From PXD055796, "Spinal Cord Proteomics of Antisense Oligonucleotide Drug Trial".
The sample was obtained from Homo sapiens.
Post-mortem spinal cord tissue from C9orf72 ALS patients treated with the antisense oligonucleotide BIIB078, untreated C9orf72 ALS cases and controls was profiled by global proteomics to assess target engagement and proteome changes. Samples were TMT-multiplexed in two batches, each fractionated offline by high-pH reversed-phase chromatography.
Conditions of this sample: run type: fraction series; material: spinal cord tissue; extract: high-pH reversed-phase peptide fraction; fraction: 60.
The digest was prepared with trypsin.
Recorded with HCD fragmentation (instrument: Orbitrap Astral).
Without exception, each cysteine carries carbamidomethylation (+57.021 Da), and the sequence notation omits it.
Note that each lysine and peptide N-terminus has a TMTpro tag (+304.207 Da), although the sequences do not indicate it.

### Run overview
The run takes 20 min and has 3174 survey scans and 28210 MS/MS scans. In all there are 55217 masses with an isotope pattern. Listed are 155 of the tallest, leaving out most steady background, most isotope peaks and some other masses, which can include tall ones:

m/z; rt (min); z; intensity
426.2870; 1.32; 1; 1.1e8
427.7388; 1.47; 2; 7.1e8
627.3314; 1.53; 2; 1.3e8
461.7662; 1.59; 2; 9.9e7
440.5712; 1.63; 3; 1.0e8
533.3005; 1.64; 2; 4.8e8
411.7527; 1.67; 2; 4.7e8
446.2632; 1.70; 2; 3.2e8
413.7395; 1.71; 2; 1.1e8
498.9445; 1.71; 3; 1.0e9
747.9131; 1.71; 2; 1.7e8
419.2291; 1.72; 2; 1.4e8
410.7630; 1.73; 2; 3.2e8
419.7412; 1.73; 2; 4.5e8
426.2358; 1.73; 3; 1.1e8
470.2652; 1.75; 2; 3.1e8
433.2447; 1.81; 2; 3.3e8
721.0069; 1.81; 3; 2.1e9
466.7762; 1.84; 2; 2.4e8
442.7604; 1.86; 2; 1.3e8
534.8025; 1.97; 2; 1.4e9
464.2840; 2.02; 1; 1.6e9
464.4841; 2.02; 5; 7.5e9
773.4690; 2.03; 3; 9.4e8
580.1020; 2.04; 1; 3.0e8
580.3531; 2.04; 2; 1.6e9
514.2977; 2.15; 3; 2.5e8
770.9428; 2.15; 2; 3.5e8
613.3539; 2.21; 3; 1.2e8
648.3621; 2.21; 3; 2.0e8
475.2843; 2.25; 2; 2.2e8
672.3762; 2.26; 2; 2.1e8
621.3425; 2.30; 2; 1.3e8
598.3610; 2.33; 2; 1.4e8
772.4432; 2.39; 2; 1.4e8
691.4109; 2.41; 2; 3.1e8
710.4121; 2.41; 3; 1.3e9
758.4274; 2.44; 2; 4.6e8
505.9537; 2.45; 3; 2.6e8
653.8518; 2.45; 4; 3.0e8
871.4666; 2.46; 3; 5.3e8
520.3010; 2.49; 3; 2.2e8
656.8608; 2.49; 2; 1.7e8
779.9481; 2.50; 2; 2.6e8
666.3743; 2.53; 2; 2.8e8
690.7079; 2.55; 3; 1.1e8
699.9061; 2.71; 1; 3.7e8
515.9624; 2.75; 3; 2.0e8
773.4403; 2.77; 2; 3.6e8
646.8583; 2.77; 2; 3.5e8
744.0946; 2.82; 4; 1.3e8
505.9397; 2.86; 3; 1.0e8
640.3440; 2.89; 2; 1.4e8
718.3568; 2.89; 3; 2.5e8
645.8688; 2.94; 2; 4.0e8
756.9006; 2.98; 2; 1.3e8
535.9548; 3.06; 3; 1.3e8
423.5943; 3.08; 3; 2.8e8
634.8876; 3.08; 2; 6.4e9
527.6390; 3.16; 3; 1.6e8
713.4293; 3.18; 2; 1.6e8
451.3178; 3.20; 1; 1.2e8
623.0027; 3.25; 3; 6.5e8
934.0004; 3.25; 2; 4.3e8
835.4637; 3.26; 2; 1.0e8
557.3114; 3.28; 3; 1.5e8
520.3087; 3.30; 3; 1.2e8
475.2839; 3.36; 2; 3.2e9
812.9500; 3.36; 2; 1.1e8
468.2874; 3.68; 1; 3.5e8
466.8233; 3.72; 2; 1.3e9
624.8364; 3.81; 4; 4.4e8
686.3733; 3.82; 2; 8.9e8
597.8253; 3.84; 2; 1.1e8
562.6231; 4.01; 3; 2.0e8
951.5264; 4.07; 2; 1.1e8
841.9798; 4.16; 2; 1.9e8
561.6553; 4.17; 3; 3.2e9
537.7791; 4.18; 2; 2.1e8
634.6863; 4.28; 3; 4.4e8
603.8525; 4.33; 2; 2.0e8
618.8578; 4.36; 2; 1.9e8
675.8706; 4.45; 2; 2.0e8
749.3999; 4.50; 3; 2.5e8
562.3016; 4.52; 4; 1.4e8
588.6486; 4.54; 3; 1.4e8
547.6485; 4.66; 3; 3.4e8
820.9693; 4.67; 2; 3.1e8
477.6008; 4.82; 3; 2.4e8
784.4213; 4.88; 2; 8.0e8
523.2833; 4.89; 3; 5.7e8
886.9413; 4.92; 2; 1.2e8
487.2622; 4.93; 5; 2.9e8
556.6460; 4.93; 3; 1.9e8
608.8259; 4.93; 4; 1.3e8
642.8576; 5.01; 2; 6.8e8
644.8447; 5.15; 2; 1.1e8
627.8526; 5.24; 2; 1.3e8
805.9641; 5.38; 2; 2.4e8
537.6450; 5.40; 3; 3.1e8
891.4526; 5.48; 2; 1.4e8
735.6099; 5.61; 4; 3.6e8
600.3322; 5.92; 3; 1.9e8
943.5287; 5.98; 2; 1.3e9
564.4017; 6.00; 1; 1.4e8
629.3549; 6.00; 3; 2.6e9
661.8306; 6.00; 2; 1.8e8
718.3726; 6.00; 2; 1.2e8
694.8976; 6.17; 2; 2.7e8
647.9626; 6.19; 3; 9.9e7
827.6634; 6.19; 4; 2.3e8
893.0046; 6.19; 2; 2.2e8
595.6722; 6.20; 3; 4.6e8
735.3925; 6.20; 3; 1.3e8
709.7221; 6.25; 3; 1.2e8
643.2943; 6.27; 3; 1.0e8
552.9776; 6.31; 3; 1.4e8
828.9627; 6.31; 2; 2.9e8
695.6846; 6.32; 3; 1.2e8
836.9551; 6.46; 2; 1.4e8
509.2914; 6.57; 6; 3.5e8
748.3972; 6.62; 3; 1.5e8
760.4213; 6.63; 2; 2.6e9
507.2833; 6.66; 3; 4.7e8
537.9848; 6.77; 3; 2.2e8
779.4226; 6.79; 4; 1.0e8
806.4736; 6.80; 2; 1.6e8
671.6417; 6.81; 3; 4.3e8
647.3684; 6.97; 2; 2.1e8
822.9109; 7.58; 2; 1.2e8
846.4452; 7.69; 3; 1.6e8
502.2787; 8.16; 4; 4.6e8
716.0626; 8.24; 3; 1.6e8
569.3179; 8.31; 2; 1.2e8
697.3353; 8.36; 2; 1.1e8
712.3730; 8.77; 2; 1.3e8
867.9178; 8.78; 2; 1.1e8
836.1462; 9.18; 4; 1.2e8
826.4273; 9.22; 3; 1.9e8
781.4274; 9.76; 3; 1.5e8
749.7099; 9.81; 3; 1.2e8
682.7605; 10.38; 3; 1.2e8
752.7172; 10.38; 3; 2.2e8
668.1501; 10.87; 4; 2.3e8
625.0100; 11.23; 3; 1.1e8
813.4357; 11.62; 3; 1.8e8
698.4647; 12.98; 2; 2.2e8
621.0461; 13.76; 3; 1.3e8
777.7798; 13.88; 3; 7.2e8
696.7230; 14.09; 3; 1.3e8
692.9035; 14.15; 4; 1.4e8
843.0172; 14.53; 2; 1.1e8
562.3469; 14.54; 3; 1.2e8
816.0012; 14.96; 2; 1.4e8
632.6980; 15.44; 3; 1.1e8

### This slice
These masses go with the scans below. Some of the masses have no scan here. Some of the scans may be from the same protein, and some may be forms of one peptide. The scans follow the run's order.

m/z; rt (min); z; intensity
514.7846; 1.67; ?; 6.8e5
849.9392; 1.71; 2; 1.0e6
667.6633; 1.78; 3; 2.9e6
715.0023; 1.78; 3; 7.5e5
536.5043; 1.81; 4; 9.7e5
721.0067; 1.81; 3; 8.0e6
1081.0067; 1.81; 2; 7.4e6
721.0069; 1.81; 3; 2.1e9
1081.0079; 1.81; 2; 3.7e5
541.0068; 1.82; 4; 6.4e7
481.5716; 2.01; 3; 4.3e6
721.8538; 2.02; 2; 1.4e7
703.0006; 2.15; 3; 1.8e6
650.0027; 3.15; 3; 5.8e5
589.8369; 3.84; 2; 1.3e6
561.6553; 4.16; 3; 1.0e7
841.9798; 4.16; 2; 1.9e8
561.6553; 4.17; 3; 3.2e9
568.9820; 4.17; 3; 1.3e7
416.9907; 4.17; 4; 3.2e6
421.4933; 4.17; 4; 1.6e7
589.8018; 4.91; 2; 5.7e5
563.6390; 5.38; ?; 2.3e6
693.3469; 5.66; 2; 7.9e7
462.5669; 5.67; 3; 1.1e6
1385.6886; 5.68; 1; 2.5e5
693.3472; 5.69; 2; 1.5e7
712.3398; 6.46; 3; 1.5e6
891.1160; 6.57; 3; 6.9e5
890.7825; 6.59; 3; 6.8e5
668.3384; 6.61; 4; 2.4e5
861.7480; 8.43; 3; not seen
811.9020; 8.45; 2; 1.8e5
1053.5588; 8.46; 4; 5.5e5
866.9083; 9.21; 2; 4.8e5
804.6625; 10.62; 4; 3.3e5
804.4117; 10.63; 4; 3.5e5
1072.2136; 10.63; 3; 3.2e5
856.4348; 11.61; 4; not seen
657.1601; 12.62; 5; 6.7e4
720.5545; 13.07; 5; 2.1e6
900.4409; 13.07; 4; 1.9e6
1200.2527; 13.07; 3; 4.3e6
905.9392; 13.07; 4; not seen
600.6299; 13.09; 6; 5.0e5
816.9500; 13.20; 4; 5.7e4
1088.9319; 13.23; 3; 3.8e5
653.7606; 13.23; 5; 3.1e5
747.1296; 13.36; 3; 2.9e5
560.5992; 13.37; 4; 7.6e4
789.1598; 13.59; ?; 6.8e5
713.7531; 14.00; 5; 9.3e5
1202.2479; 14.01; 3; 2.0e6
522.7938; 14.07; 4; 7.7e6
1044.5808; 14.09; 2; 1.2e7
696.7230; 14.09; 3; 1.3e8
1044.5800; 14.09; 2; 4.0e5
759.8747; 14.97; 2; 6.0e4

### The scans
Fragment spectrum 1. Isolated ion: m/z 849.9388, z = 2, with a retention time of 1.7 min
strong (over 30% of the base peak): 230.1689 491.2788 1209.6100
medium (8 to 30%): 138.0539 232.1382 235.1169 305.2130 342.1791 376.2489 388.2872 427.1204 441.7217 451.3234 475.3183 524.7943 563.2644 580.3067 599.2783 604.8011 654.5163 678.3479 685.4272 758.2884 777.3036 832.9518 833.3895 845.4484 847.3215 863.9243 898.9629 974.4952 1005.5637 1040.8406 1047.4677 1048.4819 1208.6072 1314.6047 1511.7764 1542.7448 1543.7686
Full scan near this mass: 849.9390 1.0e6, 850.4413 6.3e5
Top candidate: ADPHECYAK (secure, 99%)
Protein: Albumin (ALB, P02768)
Peak assignments:
* 451.32 = y1
* 685.43 = y3
* 845.45 = y4
* 974.50 = y5
* 1208.61 = y7
* 604.80 = y7 2+
* 376.25 = b1
* 491.28 = b2
* 758.29 = int PHECYA
* 305.21 = tag ion

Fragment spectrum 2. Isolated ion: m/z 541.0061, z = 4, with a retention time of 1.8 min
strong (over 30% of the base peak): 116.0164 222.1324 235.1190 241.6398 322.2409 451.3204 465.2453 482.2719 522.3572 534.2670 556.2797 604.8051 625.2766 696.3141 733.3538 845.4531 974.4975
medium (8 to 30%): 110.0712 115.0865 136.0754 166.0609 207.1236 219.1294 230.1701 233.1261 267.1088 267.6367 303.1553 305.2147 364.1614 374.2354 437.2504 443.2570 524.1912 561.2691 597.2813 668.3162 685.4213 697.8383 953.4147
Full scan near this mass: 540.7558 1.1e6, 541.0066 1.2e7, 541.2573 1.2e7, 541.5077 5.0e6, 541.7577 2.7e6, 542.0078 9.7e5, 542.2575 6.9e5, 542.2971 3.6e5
Compared with scan 1, the neutral mass is about 462.13 Da heavier. Recurring here: scan 1's y1, y3, y4, y5 and y7 2+. Moved by the same mass: that scan's b2 to 953.41 (b6 here).
Top candidate: CCAAADPHECYAK (secure, 99%)
Protein: Albumin (ALB, P02768)
Peak assignments:
* 451.32 = y1
* 522.36 = y2
* 685.42 = y3
* 845.45 = y4
* 974.50 = y5
* 556.28 = y6 2+
* 604.81 = y7 2+
* 697.84 = y9 2+
* 733.35 = y10 2+
* 465.25 = b1
* 625.28 = b2
* 696.31 = b3
* 953.41 = b6
* 437.25 = a1
* 597.28 = a2
* 668.32 = a3
* 207.12 = int PH-CO
* 235.12 = int PH
* 267.11 = int HE
* 364.16 = int PHE
* 524.19 = int PHEC
* 110.07 = Imm-H
* 136.08 = Imm-Y
* 305.21 = tag ion

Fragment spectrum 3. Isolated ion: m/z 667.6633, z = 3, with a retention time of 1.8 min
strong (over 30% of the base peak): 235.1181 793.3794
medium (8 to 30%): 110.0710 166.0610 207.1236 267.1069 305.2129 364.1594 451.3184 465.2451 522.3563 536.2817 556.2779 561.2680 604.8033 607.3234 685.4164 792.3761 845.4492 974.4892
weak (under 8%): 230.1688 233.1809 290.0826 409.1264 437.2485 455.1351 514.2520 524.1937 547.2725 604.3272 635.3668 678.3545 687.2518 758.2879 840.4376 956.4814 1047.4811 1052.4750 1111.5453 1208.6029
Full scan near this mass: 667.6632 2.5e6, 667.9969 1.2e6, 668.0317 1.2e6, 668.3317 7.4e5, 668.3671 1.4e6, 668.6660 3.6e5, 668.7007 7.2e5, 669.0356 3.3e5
Compared with scan 2, the neutral mass is about 160.03 Da lighter. The peaks in common include that scan's b1, y1, y2, y3, y4, y5, y6 2+ and y7 2+. Shifted by that mass: that scan's b3 to 536.28 (b2 here), b6 to 793.38 (b5 here).
Top candidate: CAAADPHECYAK (secure, 99%)
Protein: Albumin (ALB, P02768)
Peak assignments:
* 451.32 = y1
* 522.36 = y2
* 685.42 = y3
* 845.45 = y4
* 974.49 = y5
* 1111.55 = y6
* 556.28 = y6 2+
* 1208.60 = y7
* 604.80 = y7 2+
* 465.25 = b1
* 536.28 = b2
* 607.32 = b3
* 678.35 = b4
* 793.38 = b5
* 514.25 = b7 2+
* 956.48 = y5-H2O
* 547.27 = y6-H2O 2+
* 437.25 = a1
* 207.12 = int PH-CO
* 235.12 = int PH
* 267.11 = int HE
* 364.16 = int PHE
* 524.19 = int PHEC
* 687.25 = int PHECY
* 758.29 = int PHECYA
* 110.07 = Imm-H
* 305.21 = tag ion

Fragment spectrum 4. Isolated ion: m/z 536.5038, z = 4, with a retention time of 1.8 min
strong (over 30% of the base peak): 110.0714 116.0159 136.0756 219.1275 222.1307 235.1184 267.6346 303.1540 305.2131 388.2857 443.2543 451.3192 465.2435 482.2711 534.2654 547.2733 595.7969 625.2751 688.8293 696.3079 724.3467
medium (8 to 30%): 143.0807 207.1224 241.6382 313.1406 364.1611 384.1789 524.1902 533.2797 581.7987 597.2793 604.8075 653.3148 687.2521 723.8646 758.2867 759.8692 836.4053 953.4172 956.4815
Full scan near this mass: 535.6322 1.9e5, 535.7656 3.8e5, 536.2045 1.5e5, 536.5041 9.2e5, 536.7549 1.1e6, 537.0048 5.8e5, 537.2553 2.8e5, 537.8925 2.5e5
Compared with scan 2, this peptide measures about 18.01 Da lighter. Shared peaks include that scan's b1, b2, b3, b6 and y1. Shifted by that mass, divided by the ion's charge: that scan's y5 to 956.48, y6 2+ to 547.27, y7 2+ to 595.80, y9 2+ to 688.83, y10 2+ to 724.35.
Top candidate: CCAAADPHE(-18.01)CYAK (probable, 85%)
Protein: Albumin (ALB, P02768)
Peak assignments:
* 451.32 = y1
* 956.48 = y5
* 547.27 = y6 2+
* 595.80 = y7 2+
* 653.31 = y8 2+
* 688.83 = y9 2+
* 724.35 = y10 2+
* 759.87 = y11 2+
* 465.24 = b1
* 625.28 = b2
* 696.31 = b3
* 953.42 = b6
* 597.28 = a2
* 110.07 = Imm-H
* 136.08 = Imm-Y
* 305.21 = tag ion

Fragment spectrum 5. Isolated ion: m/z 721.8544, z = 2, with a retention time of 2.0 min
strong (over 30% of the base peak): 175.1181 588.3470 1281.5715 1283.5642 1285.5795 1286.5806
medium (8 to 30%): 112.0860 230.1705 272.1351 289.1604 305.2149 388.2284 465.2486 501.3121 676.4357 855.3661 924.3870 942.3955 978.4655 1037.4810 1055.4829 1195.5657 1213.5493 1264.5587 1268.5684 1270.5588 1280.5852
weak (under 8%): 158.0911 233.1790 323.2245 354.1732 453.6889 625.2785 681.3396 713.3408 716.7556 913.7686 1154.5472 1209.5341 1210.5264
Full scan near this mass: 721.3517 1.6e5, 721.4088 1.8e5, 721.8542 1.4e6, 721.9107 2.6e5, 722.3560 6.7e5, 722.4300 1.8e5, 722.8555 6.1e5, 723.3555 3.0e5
Top candidate: CCTESLVNR (secure, 99%)
Protein: Albumin (ALB, P02768)
Peak assignments:
* 175.12 = y1
* 289.16 = y2
* 388.23 = y3
* 501.31 = y4
* 588.35 = y5
* 978.47 = y8
* 465.25 = b1
* 625.28 = b2
* 855.37 = b4
* 942.40 = b5
* 1055.48 = b6
* 1154.55 = b7
* 158.09 = y1-NH3
* 272.14 = y2-NH3
* 924.39 = b5-H2O
* 1037.48 = b6-H2O
* 713.34 = parent-NH3 2+
* 112.09 = Imm-R-NH3
* 305.21 = tag ion

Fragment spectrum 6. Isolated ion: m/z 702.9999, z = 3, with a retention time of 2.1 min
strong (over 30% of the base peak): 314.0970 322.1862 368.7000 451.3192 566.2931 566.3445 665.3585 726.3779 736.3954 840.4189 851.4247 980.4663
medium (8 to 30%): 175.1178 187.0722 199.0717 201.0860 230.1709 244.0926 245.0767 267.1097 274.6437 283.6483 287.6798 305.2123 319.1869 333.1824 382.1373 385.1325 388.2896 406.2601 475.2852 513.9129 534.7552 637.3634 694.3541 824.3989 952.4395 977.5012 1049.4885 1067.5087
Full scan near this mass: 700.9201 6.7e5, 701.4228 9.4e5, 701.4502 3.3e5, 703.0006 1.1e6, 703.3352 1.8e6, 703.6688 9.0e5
Top candidate: TCVADESAENCDK (secure, 99%)
Protein: Albumin (ALB, P02768)
Peak assignments:
* 451.32 = y1
* 566.34 = y2
* 726.38 = y3
* 840.42 = y4
* 406.26 = b1
* 566.29 = b2
* 665.36 = b3
* 736.40 = b4
* 851.42 = b5
* 980.47 = b6
* 1067.51 = b7
* 952.44 = y5-NH3
* 1049.49 = b7-H2O
* 637.36 = a3
* 187.07 = int AD
* 201.09 = int AE
* 244.09 = int EN
* 245.08 = int DE
* 305.21 = tag ion

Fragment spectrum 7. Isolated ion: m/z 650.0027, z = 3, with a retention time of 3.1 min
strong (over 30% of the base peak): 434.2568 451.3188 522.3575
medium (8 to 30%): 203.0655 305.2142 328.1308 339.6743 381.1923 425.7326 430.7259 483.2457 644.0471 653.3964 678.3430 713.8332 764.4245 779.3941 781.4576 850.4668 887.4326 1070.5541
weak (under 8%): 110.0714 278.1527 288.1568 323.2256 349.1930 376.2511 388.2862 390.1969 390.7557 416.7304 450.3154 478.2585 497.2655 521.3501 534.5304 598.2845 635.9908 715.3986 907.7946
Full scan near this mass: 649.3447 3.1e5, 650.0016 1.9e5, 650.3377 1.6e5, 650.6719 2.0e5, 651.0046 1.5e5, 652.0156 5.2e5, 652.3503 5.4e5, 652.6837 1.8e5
Top candidate: EPM(+15.99)TVSSDQMAK (secure, 99%)
Protein: Carbonic anhydrase 3 (CA3, P07451)
Peak assignments:
* 451.32 = y1
* 522.36 = y2
* 653.40 = y3
* 781.46 = y4
* 1070.55 = y7
* 434.26 = b1
* 678.34 = b3
* 779.39 = b4
* 764.42 = y4-NH3
* 715.40 = b4-CH4SO
* 203.07 = int SD
* 288.16 = int TVS
* 305.21 = tag ion

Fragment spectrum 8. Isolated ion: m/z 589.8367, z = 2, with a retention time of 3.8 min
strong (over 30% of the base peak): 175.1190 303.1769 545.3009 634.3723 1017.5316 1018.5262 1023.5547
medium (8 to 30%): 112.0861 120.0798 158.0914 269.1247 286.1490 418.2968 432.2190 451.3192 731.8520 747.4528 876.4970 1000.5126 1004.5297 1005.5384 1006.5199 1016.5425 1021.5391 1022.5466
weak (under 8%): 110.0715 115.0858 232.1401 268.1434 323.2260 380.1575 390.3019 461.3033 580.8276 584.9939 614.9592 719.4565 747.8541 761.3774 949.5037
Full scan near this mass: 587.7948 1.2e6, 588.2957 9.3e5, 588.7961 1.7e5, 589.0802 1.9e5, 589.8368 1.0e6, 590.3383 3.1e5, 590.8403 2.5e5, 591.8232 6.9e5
Top candidate: LTDLEQR (secure, 98%)
Protein: 1-phosphatidylinositol 4,5-bisphosphate phosphodiesterase gamma-1 (PLCG1, P19174)
Peak assignments:
* 175.12 = y1
* 303.18 = y2
* 432.22 = y3
* 545.30 = y4
* 761.38 = y6
* 418.30 = b1
* 634.37 = b3
* 747.45 = b4
* 876.50 = b5
* 158.09 = y1-NH3
* 286.15 = y2-NH3
* 390.30 = a1
* 719.46 = a4
* 580.83 = parent-H2O 2+
* 112.09 = Imm-R-NH3

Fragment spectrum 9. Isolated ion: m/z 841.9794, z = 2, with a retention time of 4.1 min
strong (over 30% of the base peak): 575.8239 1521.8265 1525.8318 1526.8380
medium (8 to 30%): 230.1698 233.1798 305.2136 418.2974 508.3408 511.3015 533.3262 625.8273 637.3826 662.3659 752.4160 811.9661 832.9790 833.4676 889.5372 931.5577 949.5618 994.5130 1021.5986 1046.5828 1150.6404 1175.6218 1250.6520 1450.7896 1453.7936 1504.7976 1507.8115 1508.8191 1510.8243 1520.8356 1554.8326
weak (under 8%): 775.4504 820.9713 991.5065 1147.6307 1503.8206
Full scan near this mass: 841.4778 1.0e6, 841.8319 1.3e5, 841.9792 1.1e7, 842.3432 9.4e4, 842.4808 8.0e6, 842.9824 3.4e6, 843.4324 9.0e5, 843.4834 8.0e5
Top candidate: LDELRDEGK (secure, 99%)
Protein: Albumin (ALB, P02768)
Peak assignments:
* 508.34 = y2
* 637.38 = y3
* 752.42 = y4
* 1021.60 = y6
* 511.30 = y6 2+
* 1150.64 = y7
* 575.82 = y7 2+
* 418.30 = b1
* 533.33 = b2
* 662.37 = b3
* 775.45 = b4
* 931.56 = b5
* 1046.58 = b6
* 1175.62 = b7
* 1147.63 = a7
* 832.98 = parent-H2O 2+
* 833.47 = parent-NH3 2+
* 305.21 = tag ion

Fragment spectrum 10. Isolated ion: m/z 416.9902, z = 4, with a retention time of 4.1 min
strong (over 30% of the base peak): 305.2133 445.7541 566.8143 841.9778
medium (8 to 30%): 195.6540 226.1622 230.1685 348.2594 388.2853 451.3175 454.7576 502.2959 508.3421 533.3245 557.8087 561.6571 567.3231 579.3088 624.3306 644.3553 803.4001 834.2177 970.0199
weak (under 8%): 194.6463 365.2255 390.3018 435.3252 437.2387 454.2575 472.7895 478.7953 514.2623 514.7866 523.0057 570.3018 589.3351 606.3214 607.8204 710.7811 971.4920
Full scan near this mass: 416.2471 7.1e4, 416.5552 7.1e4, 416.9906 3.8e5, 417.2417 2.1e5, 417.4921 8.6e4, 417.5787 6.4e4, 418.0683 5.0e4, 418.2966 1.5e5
Relative to scan 9, this peptide measures about 18.01 Da lighter. Shared peaks include that scan's b2 and y2. Moved by the same mass, divided by the ion's charge: scan 9's b3 to 644.36, y7 2+ to 566.81.
Top candidate: LDE(-18.01)LRDEGK (favoured, 70%) / LDELRD(-18.01)EGK (outside chance, 15%)
Localization is not certain.
Protein: Albumin (ALB, P02768)
Peak assignments under the best match:
* 451.32 = y1
* 226.16 = y1 2+
* 508.34 = y2
* 454.76 = y5 2+
* 566.81 = y7 2+
* 624.33 = y8 2+
* 533.32 = b2
* 644.36 = b3
* 514.79 = b6 2+
* 579.31 = b7 2+
* 607.82 = b8 2+
* 445.75 = y5-H2O 2+
* 502.30 = y6-H2O 2+
* 557.81 = y7-H2O 2+
* 570.30 = b7-H2O 2+
* 390.30 = a1
* 514.26 = int LRDE
* 305.21 = tag ion

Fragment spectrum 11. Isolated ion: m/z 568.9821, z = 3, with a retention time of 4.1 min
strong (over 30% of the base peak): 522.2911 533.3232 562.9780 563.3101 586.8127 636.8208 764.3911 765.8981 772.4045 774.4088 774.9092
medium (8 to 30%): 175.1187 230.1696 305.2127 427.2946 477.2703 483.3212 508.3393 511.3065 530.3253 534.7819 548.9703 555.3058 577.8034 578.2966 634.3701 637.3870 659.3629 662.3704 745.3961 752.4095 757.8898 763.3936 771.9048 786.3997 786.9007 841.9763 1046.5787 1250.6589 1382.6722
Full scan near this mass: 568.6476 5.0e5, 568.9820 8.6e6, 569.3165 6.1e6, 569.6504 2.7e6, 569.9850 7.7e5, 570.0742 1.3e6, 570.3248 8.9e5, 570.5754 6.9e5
Top candidate: none found

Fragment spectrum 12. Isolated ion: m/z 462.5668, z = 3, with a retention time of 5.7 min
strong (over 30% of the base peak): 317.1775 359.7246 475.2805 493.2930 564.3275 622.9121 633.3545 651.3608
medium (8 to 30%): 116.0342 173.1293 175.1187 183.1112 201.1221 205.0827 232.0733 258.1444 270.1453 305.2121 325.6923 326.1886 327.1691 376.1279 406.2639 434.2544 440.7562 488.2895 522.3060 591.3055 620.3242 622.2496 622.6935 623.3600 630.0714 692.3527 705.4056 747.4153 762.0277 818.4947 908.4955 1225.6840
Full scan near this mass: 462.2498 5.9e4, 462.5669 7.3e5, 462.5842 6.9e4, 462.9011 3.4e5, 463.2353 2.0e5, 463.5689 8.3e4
Top candidate: TSASIGSLCAD (secure, 99%)
Protein: Myelin proteolipid protein (PLP1, P60201)
Peak assignments:
* 205.08 = y2
* 622.25 = y6
* 406.26 = b1
* 493.29 = b2
* 564.33 = b3
* 651.36 = b4
* 908.50 = b7
* 116.03 = y1-H2O
* 475.28 = b2-H2O
* 633.35 = b4-H2O
* 173.13 = int SI-CO
* 183.11 = int SI-H2O
* 201.12 = int SI
* 232.07 = int CA
* 258.14 = int SIG
* 305.21 = tag ion

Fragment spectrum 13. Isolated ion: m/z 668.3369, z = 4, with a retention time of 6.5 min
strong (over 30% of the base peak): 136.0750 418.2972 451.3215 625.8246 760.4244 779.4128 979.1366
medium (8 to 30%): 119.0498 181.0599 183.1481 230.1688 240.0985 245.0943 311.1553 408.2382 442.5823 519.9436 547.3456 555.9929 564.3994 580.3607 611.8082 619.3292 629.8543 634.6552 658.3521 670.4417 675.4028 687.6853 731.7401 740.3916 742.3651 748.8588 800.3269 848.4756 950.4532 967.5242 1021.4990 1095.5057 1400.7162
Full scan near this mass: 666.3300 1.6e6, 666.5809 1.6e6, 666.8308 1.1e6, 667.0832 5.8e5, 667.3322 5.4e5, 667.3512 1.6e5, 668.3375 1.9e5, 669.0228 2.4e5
Top candidate: IEQCDYPPLPGEHYSEK (secure, 99%)
Protein: Serine/threonine-protein kinase Nek6 (NEK6, Q9HC98)
Peak assignments:
* 451.32 = y1
* 580.36 = y2
* 967.52 = y5
* 625.82 = y8 2+
* 779.41 = y11 2+
* 519.94 = y11 3+
* 418.30 = b1
* 547.35 = b2
* 675.40 = b3
* 950.45 = b5
* 1095.51 = b6-H2O
* 136.08 = Imm-Y

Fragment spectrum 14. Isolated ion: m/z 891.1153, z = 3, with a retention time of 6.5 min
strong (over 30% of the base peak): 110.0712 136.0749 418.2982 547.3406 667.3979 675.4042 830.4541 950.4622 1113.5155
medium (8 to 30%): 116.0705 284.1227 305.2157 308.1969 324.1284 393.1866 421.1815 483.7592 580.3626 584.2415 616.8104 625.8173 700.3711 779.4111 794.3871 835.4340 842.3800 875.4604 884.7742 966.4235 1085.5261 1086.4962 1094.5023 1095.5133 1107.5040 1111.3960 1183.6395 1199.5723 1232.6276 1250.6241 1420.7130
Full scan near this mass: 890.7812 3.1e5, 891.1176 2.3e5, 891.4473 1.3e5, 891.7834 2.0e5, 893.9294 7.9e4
Top candidate: IEQCDYPPLPGEHYSEK as its M+1 isotope (secure, 99%)
Protein: Serine/threonine-protein kinase Nek6 (NEK6, Q9HC98)
Peak assignments:
* 580.36 = y2
* 667.40 = y3
* 830.45 = y4
* 1250.62 = y8
* 625.82 = y8 2+
* 779.41 = y11 2+
* 418.30 = b1
* 547.34 = b2
* 675.40 = b3
* 835.43 = b4
* 950.46 = b5
* 1113.52 = b6
* 1420.71 = b9
* 1232.63 = y8-H2O
* 616.81 = y8-H2O 2+
* 1095.51 = b6-H2O
* 1085.53 = a6
* 884.77 = parent-H2O 3+
* 284.12 = int PGE
* 308.20 = int PPL
* 324.13 = int GEH
* 421.18 = int PGEH
* 110.07 = Imm-H
* 136.07 = Imm-Y
* 305.22 = tag ion

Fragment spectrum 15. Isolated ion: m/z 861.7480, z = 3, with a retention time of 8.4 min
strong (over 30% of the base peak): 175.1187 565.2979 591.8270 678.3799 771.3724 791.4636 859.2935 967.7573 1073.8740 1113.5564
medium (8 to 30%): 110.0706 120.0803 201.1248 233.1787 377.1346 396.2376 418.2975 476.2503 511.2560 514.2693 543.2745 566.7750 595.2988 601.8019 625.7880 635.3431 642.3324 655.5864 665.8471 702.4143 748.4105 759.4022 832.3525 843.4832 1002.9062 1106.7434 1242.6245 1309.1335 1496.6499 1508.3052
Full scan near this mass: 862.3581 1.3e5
Top candidate: EMLICTN(+0.98)MEDLREQTHTR as its M+1 isotope (favoured, 75%) / EMLICTNMEDLREQ(+0.98)THTR as its M+1 isotope (outside chance, 5%)
Protein: Septin-10 (SEPTIN10, Q9P0V9)
Peak assignments under the best match:
* 175.12 = y1
* 514.27 = y4
* 642.33 = y5
* 771.37 = y6
* 565.30 = b2
* 678.38 = b3
* 791.46 = b4
* 110.07 = Imm-H

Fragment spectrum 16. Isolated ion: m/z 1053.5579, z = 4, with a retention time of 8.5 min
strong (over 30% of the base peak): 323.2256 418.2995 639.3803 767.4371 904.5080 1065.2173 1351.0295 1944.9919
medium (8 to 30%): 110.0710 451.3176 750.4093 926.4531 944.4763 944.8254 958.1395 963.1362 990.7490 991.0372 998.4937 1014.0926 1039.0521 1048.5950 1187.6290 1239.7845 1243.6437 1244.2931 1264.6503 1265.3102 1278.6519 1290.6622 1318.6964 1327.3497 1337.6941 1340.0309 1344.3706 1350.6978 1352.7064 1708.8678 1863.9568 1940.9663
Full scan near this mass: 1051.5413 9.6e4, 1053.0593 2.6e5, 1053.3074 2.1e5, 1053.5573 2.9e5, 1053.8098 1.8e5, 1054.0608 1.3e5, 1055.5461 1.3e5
Top candidate: FKIHTYSSPTFCDHCGSLLYGLIHQGMK as its M+1 isotope (uncertain, 60%)
Protein: Protein kinase C beta type (PRKCB, P05771), if the peptide is right
Peak assignments:
* 451.32 = y1
* 639.38 = y3
* 767.44 = y4
* 904.51 = y5
* 1065.22 = b22 3+
* 750.41 = y4-NH3
* 1863.96 = y14-NH3
* 110.07 = Imm-H

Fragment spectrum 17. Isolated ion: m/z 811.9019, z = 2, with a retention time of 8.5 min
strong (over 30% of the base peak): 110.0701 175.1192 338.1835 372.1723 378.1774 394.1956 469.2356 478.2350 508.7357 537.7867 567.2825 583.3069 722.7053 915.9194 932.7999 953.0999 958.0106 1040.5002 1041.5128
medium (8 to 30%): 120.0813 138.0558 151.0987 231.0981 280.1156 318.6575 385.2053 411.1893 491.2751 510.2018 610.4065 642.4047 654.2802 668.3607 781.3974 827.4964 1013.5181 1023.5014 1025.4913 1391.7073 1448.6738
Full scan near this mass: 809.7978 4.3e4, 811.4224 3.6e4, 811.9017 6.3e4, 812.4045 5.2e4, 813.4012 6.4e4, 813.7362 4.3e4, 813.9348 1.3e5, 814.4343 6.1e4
Top candidate: YDPTIEDFYR (probable, 90%)
Protein: Ras-related protein Rap-2a (RAP2A, P10114) (or a close relative)
Peak assignments:
* 175.12 = y1
* 338.18 = y2
* 1040.50 = y8
* 583.31 = b2
* 781.40 = b4
* 1448.67 = b9
* 120.08 = Imm-F

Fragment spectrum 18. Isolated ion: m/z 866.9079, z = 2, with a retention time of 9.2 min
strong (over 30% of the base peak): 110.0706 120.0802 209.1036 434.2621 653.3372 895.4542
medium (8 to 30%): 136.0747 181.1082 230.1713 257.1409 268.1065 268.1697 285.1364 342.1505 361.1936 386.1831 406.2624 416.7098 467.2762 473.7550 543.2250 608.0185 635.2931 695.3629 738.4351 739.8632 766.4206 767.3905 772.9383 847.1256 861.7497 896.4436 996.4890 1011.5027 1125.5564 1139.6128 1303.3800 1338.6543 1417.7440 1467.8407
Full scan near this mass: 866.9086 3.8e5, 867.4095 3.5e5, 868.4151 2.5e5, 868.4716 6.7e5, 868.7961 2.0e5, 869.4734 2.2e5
Top candidate: EFNAETFTFHAD (uncertain, 55%)
Protein: Albumin (ALB, P02768), if the peptide is right
Peak assignments:
* 434.26 = b1
* 695.36 = b3
* 766.42 = b4
* 895.45 = b5
* 996.49 = b6
* 1125.56 = b7-H2O
* 406.26 = a1
* 386.18 = int TFH
* 110.07 = Imm-H
* 120.08 = Imm-F

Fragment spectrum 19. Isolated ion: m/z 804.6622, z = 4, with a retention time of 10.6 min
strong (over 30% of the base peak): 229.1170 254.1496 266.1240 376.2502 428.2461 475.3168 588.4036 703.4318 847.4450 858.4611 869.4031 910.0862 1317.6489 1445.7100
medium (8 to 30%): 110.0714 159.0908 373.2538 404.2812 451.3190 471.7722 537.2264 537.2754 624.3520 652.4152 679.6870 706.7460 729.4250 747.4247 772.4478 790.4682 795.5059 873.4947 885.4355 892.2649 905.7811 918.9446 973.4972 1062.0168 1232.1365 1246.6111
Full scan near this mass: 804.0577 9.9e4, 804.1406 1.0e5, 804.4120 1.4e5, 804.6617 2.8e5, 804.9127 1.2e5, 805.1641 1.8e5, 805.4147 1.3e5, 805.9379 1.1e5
Top candidate: AVLDSTNADGISALHQACIDENLEVVR as its M+1 isotope (probable, 90%)
Protein: Protein phosphatase 1 regulatory subunit 12C (PPP1R12C, Q9BZL4)
Peak assignments:
* 373.25 = y3
* 729.43 = y6
* 858.46 = y7
* 973.50 = y8
* 1246.61 = y10
* 1317.65 = y11
* 1445.71 = y12
* 376.25 = b1
* 475.32 = b2
* 588.40 = b3
* 703.43 = b4
* 790.47 = b5
* 918.94 = y16-NH3 2+
* 772.45 = b5-H2O
* 873.49 = b6-H2O
* 229.12 = int LD
* 266.12 = int HQ
* 110.07 = Imm-H

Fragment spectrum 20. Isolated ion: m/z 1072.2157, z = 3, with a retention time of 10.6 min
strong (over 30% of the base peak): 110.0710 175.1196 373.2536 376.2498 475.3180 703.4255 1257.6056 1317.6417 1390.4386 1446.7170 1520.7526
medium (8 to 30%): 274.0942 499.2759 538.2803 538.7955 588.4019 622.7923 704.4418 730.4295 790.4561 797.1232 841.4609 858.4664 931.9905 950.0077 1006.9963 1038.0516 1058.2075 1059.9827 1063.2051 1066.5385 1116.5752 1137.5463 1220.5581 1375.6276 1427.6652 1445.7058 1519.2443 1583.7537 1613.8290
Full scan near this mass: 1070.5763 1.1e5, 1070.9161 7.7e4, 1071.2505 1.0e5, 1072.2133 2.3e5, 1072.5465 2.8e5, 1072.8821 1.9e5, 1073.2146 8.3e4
Top candidate: AVLDSTNADGISALHQACIDENLEVVR (probable, 90%)
Protein: Protein phosphatase 1 regulatory subunit 12C (PPP1R12C, Q9BZL4)
Peak assignments:
* 175.12 = y1
* 373.25 = y3
* 858.47 = y7
* 1317.64 = y11
* 1445.71 = y12
* 376.25 = b1
* 475.32 = b2
* 588.40 = b3
* 703.43 = b4
* 790.46 = b5
* 1520.75 = b26 2+
* 1066.54 = parent-NH3 3+
* 110.07 = Imm-H

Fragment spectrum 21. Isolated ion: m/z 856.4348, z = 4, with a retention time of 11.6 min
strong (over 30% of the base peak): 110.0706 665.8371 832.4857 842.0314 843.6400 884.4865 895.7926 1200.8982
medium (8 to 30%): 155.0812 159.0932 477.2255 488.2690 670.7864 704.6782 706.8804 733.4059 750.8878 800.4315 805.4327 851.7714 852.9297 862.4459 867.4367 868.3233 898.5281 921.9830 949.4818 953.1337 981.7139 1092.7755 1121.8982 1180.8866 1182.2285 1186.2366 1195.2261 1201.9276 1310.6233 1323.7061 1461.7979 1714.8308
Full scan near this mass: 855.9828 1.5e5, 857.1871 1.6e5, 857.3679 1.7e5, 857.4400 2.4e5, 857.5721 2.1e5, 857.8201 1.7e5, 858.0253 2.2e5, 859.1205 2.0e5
Top candidate: GEIEELQQCLLHSGPPPPDHPDAAEILR (uncertain, 60%)
Protein: CAP-Gly domain-containing linker protein 2 (CLIP2, Q9UDT6), if the peptide is right
Peak assignments:
* 884.49 = y8
* 665.84 = y12 2+
* 733.41 = b4
* 862.45 = b5
* 110.07 = Imm-H

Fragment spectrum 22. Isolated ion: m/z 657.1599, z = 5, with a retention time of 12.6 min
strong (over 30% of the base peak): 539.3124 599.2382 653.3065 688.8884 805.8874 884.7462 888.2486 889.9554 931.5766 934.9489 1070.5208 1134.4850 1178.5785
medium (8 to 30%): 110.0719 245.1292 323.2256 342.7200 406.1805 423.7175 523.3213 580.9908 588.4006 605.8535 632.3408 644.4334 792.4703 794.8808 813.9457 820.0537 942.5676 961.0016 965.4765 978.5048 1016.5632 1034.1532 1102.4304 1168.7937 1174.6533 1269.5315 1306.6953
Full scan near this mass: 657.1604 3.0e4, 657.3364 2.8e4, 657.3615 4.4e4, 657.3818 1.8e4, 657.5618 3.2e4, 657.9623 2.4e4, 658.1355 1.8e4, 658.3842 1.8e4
Top candidate: no peptide assigned

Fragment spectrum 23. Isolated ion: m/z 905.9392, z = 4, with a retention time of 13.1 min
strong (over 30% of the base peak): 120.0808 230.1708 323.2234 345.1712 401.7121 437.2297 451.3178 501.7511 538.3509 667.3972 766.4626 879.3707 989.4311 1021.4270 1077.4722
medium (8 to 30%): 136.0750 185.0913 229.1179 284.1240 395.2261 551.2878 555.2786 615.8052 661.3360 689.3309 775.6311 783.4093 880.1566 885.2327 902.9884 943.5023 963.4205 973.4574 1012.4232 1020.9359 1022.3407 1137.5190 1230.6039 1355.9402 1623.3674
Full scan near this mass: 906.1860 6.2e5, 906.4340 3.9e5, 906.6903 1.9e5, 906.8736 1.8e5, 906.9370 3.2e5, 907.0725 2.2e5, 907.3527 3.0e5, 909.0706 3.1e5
Top candidate: SHCIAEVENDEM(+15.99)PADLPSLAADFVESK plus a sodium ion in place of a proton (+21.982 Da), site not determined (probable, 90%)
Protein: Albumin (ALB, P02768)
Peak assignments:
* 451.32 = y1
* 538.35 = y2
* 667.40 = y3
* 766.46 = y4
* 689.33 = b3
* 345.17 = b3 2+
* 401.71 = b4 2+
* 437.23 = b5 2+
* 501.75 = b6 2+
* 551.29 = b7 2+
* 1230.60 = b8
* 615.81 = b8 2+
* 879.37 = b12 2+
* 963.42 = b14 2+
* 1020.94 = b15 2+
* 1077.47 = b16 2+
* 1012.42 = b15-NH3 2+
* 661.34 = a3
* 185.09 = int PS
* 229.12 = int EV
* 284.12 = int PAD
* 555.28 = int PSLAAD
* 120.08 = Imm-F

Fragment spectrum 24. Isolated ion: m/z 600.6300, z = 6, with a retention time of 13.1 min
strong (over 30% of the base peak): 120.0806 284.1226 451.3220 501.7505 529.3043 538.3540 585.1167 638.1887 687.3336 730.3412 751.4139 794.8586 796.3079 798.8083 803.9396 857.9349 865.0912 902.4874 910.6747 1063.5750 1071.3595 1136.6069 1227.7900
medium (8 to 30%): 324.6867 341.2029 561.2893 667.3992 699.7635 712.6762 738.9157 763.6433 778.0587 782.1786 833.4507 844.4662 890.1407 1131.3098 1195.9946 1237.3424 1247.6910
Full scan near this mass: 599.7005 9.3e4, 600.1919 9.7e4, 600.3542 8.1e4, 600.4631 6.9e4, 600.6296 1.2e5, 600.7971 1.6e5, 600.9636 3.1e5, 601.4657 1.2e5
Relative to scan 23, the neutral mass is about 21.99 Da lighter. The peaks in common include scan 23's b6 2+, y1, y2 and y3.
Top candidate: SHCIAEVENDEM(+15.99)PADLPSLAADFVESK (probable, 90%)
Protein: Albumin (ALB, P02768)
Peak assignments:
* 451.32 = y1
* 538.35 = y2
* 667.40 = y3
* 529.30 = b2
* 501.75 = b6 2+
* 730.34 = b10 2+
* 794.86 = b11 2+
* 284.12 = int PAD
* 120.08 = Imm-F

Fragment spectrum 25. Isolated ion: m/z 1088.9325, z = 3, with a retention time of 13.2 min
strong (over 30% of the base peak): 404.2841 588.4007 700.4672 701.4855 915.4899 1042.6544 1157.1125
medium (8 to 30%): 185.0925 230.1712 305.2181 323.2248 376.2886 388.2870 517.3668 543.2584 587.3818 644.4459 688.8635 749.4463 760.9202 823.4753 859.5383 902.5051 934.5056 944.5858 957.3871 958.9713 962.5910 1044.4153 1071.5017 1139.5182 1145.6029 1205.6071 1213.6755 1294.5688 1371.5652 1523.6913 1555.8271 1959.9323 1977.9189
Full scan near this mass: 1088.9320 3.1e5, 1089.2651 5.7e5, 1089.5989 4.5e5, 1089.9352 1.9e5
Top candidate: VLALPGKPPFLTQLHSCFQTMDR (secure, 99%)
Protein: Protein kinase C beta type (PRKCB, P05771)
Peak assignments:
* 957.39 = y7
* 1044.42 = y8
* 1294.57 = y10
* 1523.69 = y12
* 1977.92 = y16
* 1205.61 = y17 2+
* 404.28 = b1
* 517.37 = b2
* 588.40 = b3
* 701.49 = b4
* 644.45 = b7 2+
* 1042.65 = b14 2+
* 1959.93 = y16-H2O
* 376.29 = a1
* 587.38 = int PGK
* 700.47 = int LPGK

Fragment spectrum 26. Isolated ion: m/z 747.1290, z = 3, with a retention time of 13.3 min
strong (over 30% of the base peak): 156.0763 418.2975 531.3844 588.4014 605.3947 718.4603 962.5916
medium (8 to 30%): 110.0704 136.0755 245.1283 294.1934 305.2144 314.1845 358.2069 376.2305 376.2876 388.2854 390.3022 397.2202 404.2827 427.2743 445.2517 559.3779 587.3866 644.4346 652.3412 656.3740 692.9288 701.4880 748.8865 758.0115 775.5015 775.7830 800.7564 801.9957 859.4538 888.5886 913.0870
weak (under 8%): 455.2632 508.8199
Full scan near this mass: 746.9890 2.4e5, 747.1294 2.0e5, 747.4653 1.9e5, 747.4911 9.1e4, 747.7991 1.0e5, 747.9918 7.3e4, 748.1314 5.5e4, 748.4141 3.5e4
Compared with scan 25, this peptide measures about 1025.41 Da lighter. Shared peaks include scan 25's b1, b3, b4 and b7 2+.
Top candidate: VLALPGKPPFLTQLH (secure, 99%)
Protein: Protein kinase C beta type (PRKCB, P05771)
Peak assignments:
* 156.08 = y1
* 397.22 = y3
* 404.28 = b1
* 588.40 = b3
* 701.49 = b4
* 644.43 = b7 2+
* 913.09 = b12-H2O 2+
* 376.29 = a1
* 455.26 = int PPFL
* 587.39 = int PGK
* 110.07 = Imm-H
* 305.21 = tag ion

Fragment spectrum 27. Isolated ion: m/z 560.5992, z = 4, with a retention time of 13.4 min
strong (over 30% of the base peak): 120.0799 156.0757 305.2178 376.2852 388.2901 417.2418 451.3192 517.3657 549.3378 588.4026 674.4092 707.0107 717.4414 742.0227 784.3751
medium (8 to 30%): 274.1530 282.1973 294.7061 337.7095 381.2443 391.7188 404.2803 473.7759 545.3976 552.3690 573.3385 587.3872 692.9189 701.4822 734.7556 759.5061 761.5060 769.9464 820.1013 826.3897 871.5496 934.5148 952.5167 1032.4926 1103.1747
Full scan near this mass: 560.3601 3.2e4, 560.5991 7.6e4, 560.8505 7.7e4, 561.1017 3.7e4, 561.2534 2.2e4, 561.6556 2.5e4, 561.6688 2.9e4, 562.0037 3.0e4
Same neutral mass as scan 26, in a different charge state and at about the same time. The peaks in common include scan 26's b1, b3, b4 and y1.
Top candidate: VLALPGKPPFLTQLH (secure, 99%)
Protein: Protein kinase C beta type (PRKCB, P05771)
Peak assignments:
* 156.08 = y1
* 952.52 = y8
* 692.92 = y9 2+
* 769.95 = y11 2+
* 404.28 = b1
* 517.37 = b2
* 588.40 = b3
* 701.48 = b4
* 871.55 = b11 2+
* 934.51 = y8-H2O
* 376.29 = a1
* 120.08 = Imm-F

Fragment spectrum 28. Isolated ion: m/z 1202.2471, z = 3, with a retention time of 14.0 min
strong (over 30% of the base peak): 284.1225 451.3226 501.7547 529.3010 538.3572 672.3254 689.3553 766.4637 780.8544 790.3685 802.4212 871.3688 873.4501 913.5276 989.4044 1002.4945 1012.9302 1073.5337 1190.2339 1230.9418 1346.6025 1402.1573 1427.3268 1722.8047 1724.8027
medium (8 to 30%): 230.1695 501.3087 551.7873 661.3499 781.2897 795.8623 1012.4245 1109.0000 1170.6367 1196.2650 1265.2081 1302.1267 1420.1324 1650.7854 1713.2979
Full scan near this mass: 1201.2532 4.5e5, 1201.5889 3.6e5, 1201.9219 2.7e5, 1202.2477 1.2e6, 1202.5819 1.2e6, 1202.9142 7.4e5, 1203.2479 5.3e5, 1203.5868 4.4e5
Top candidate: SHCIAEVENDEMPADLPSLAADFVESK + a sodium ion in place of a proton (+21.982 Da) (site open) (uncertain, 40%)
Protein: Albumin (ALB, P02768), if the peptide is right
Peak assignments:
* 451.32 = y1
* 538.36 = y2
* 766.46 = y4
* 913.53 = y5
* 1170.64 = y8
* 1073.53 = y17 2+
* 1302.13 = y21 2+
* 1402.16 = y23 2+
* 529.30 = b2
* 802.42 = b4
* 873.45 = b5
* 1002.49 = b6
* 501.75 = b6 2+
* 1012.93 = b15 2+
* 1346.60 = b22 2+
* 1420.13 = b23 2+
* 1109.00 = b17-H2O 2+
* 501.31 = a2
* 661.35 = a3
* 1196.27 = parent-H2O 3+

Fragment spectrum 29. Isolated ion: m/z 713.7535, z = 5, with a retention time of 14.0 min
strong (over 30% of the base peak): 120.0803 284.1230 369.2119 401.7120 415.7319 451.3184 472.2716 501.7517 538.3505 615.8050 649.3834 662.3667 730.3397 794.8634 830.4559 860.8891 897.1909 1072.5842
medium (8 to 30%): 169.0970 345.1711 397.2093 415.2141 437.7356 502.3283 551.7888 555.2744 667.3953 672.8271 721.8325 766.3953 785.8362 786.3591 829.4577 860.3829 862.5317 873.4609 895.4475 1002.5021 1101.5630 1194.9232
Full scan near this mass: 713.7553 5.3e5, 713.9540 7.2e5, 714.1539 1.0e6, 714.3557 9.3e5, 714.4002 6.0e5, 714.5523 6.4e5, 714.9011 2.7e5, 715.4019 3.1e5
Top candidate: SHCIAEVENDEMPADLPS(-18.01)LAADFVESK (outside chance, 35%) / SHCIAEVENDEMPADLPSLAAD(-18.01)FVESK (outside chance, 25%) / SHCIAEVENDEMPAD(-18.01)LPSLAADFVESK (outside chance, 20%) / SHCIAEVENDEMPADLPSLAADFVE(-18.01)SK (outside chance, 5%)
Localization is not certain.
Protein: Albumin (ALB, P02768)
Peak assignments under the best match:
* 451.32 = y1
* 538.35 = y2
* 667.40 = y3
* 345.17 = b3 2+
* 401.71 = b4 2+
* 873.46 = b5
* 1002.50 = b6
* 501.75 = b6 2+
* 1101.56 = b7
* 615.81 = b8 2+
* 672.83 = b9 2+
* 730.34 = b10 2+
* 794.86 = b11 2+
* 860.38 = b12 2+
* 649.38 = y3-H2O
* 721.83 = b10-NH3 2+
* 169.10 = int PA
* 284.12 = int PAD
* 397.21 = int PADL
* 120.08 = Imm-F
* 860.89 = b12 2+ isotope

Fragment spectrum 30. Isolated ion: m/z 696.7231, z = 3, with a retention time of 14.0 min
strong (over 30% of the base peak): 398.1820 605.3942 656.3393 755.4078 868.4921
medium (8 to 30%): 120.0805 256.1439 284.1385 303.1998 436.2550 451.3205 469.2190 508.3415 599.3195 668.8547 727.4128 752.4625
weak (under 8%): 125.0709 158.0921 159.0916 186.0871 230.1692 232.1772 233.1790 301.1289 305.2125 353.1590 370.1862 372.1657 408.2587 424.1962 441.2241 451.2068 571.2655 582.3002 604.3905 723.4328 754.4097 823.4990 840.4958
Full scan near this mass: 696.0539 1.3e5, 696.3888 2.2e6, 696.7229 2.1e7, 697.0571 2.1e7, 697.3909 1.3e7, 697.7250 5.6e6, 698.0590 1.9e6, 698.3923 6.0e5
Top candidate: MYGVLPWNAFPGK (secure, 99%)
Protein: Myelin proteolipid protein (PLP1, P60201)
Peak assignments:
* 451.32 = y1
* 508.34 = y2
* 605.39 = y3
* 303.20 = y3 2+
* 752.46 = y4
* 823.50 = y5
* 436.26 = b1
* 599.32 = b2
* 656.34 = b3
* 755.41 = b4
* 868.49 = b5
* 408.26 = a1
* 727.41 = a4
* 840.50 = a5
* 158.09 = int NA-CO
* 186.09 = int NA
* 256.14 = int PW-CO
* 284.14 = int PW
* 301.13 = int WN
* 372.17 = int WNA
* 398.18 = int PWN
* 469.22 = int PWNA
* 120.08 = Imm-F
* 159.09 = Imm-W
* 305.21 = tag ion

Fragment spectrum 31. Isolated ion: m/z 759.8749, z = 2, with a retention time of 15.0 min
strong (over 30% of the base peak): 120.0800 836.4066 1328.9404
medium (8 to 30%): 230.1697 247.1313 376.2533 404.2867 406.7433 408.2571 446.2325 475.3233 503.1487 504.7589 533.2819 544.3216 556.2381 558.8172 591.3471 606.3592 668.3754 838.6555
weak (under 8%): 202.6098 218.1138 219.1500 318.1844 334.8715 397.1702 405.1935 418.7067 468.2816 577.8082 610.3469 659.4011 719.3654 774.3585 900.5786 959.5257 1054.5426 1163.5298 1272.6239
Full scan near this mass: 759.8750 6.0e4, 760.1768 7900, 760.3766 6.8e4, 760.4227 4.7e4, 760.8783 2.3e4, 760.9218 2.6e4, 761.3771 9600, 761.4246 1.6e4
Top candidate: AVMDDFAAFVE (secure, 98%)
Protein: Albumin (ALB, P02768)
Peak assignments:
* 247.13 = y2
* 376.25 = b1
* 475.32 = b2
* 606.36 = b3
* 836.41 = b5
* 1272.62 = b9
* 318.18 = int AFV
* 120.08 = Imm-F

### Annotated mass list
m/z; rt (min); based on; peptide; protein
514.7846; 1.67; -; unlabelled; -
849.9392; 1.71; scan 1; ADPHECYAK; ALB
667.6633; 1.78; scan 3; CAAADPHECYAK; ALB
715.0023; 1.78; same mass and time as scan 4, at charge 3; CCAAADPHE(-18.01)CYAK; ALB
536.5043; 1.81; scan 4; CCAAADPHE(-18.01)CYAK; ALB
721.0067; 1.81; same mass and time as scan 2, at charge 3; CCAAADPHECYAK; ALB
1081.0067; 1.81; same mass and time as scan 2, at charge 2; CCAAADPHECYAK; ALB
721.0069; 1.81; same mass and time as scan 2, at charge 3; CCAAADPHECYAK; ALB
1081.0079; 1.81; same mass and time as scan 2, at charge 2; CCAAADPHECYAK; ALB
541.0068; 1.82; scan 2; CCAAADPHECYAK; ALB
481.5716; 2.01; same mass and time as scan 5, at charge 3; CCTESLVNR; ALB
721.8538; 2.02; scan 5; CCTESLVNR; ALB
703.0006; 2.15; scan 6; TCVADESAENCDK; ALB
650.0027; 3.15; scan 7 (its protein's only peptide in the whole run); EPM(+15.99)TVSSDQMAK; CA3 (rests on one peptide)
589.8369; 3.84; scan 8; LTDLEQR; PLCG1
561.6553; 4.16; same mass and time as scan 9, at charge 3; LDELRDEGK; ALB
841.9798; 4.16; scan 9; LDELRDEGK; ALB
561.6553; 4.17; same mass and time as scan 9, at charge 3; LDELRDEGK; ALB
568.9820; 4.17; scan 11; unlabelled; -
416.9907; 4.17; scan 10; LDE(-18.01)LRDEGK (site uncertain); ALB
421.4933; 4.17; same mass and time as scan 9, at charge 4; LDELRDEGK; ALB
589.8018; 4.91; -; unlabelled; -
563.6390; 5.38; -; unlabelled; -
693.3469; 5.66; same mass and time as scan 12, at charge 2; TSASIGSLCAD; PLP1
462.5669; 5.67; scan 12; TSASIGSLCAD; PLP1
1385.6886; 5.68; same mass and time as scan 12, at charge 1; TSASIGSLCAD; PLP1
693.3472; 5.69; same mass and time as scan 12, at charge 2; TSASIGSLCAD; PLP1
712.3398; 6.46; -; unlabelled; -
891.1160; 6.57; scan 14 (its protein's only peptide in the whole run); IEQCDYPPLPGEHYSEK as its M+1 isotope; NEK6 (rests on one peptide)
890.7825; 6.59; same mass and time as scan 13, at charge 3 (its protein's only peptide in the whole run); IEQCDYPPLPGEHYSEK; NEK6 (rests on one peptide)
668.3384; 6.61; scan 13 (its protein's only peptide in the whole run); IEQCDYPPLPGEHYSEK; NEK6 (rests on one peptide)
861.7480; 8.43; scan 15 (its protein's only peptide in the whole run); EMLICTN(+0.98)MEDLREQTHTR as its M+1 isotope (uncertain); SEPTIN10 (rests on one peptide)
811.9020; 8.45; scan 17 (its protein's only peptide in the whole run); YDPTIEDFYR; RAP2A (or a close relative) (rests on one peptide)
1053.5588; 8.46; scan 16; FKIHTYSSPTFCDHCGSLLYGLIHQGMK as its M+1 isotope (uncertain); PRKCB, if the peptide is right
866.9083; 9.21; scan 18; EFNAETFTFHAD (uncertain); ALB, if the peptide is right
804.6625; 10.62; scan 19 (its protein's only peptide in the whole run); AVLDSTNADGISALHQACIDENLEVVR as its M+1 isotope; PPP1R12C (rests on one peptide)
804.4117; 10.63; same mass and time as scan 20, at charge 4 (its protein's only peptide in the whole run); AVLDSTNADGISALHQACIDENLEVVR; PPP1R12C (rests on one peptide)
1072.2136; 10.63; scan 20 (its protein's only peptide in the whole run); AVLDSTNADGISALHQACIDENLEVVR; PPP1R12C (rests on one peptide)
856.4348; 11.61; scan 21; GEIEELQQCLLHSGPPPPDHPDAAEILR (uncertain); CLIP2, if the peptide is right
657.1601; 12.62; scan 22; unlabelled; -
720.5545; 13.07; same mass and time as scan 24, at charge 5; SHCIAEVENDEM(+15.99)PADLPSLAADFVESK; ALB
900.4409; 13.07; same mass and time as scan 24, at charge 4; SHCIAEVENDEM(+15.99)PADLPSLAADFVESK; ALB
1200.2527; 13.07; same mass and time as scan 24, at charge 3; SHCIAEVENDEM(+15.99)PADLPSLAADFVESK; ALB
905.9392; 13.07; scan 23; SHCIAEVENDEM(+15.99)PADLPSLAADFVESK plus a sodium ion in place of a proton (+21.982 Da), site not determined; ALB
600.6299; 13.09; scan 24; SHCIAEVENDEM(+15.99)PADLPSLAADFVESK; ALB
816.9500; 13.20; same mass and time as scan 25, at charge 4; VLALPGKPPFLTQLHSCFQTMDR; PRKCB
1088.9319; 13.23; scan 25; VLALPGKPPFLTQLHSCFQTMDR; PRKCB
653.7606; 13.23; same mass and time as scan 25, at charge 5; VLALPGKPPFLTQLHSCFQTMDR; PRKCB
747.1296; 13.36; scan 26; VLALPGKPPFLTQLH; PRKCB
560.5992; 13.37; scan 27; VLALPGKPPFLTQLH; PRKCB
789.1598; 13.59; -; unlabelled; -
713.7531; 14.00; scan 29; SHCIAEVENDEMPADLPS(-18.01)LAADFVESK (site uncertain); ALB
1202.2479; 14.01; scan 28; SHCIAEVENDEMPADLPSLAADFVESK plus a sodium ion in place of a proton (+21.982 Da), site not determined (only a guess); ALB, if the peptide is right
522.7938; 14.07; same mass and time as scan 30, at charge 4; MYGVLPWNAFPGK; PLP1
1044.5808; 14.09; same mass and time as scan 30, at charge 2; MYGVLPWNAFPGK; PLP1
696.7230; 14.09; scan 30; MYGVLPWNAFPGK; PLP1
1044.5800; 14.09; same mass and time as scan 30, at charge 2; MYGVLPWNAFPGK; PLP1
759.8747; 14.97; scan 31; AVMDDFAAFVE; ALB

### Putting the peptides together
- Scans 1, 2, 3, 4, 5, 6, 9, 10, 23, 24, 29 and 31: 8 peptides of Albumin (ALB, P02768). These scans cover residues 76-88, 206-214, 311-337, 384-396, 500-508 and 570-580 of its 609 residues. Scans 18 and 28 may belong here too.
- Scans 12 and 30: 2 peptides of Myelin proteolipid protein (PLP1, P60201). These scans cover residues 193-203 and 206-218 of its 277 residues.
- Scans 25, 26 and 27: 2 peptides of Protein kinase C beta type (PRKCB, P05771). These scans cover residues 393-415 of its 671 residues. Scan 16 may belong here too.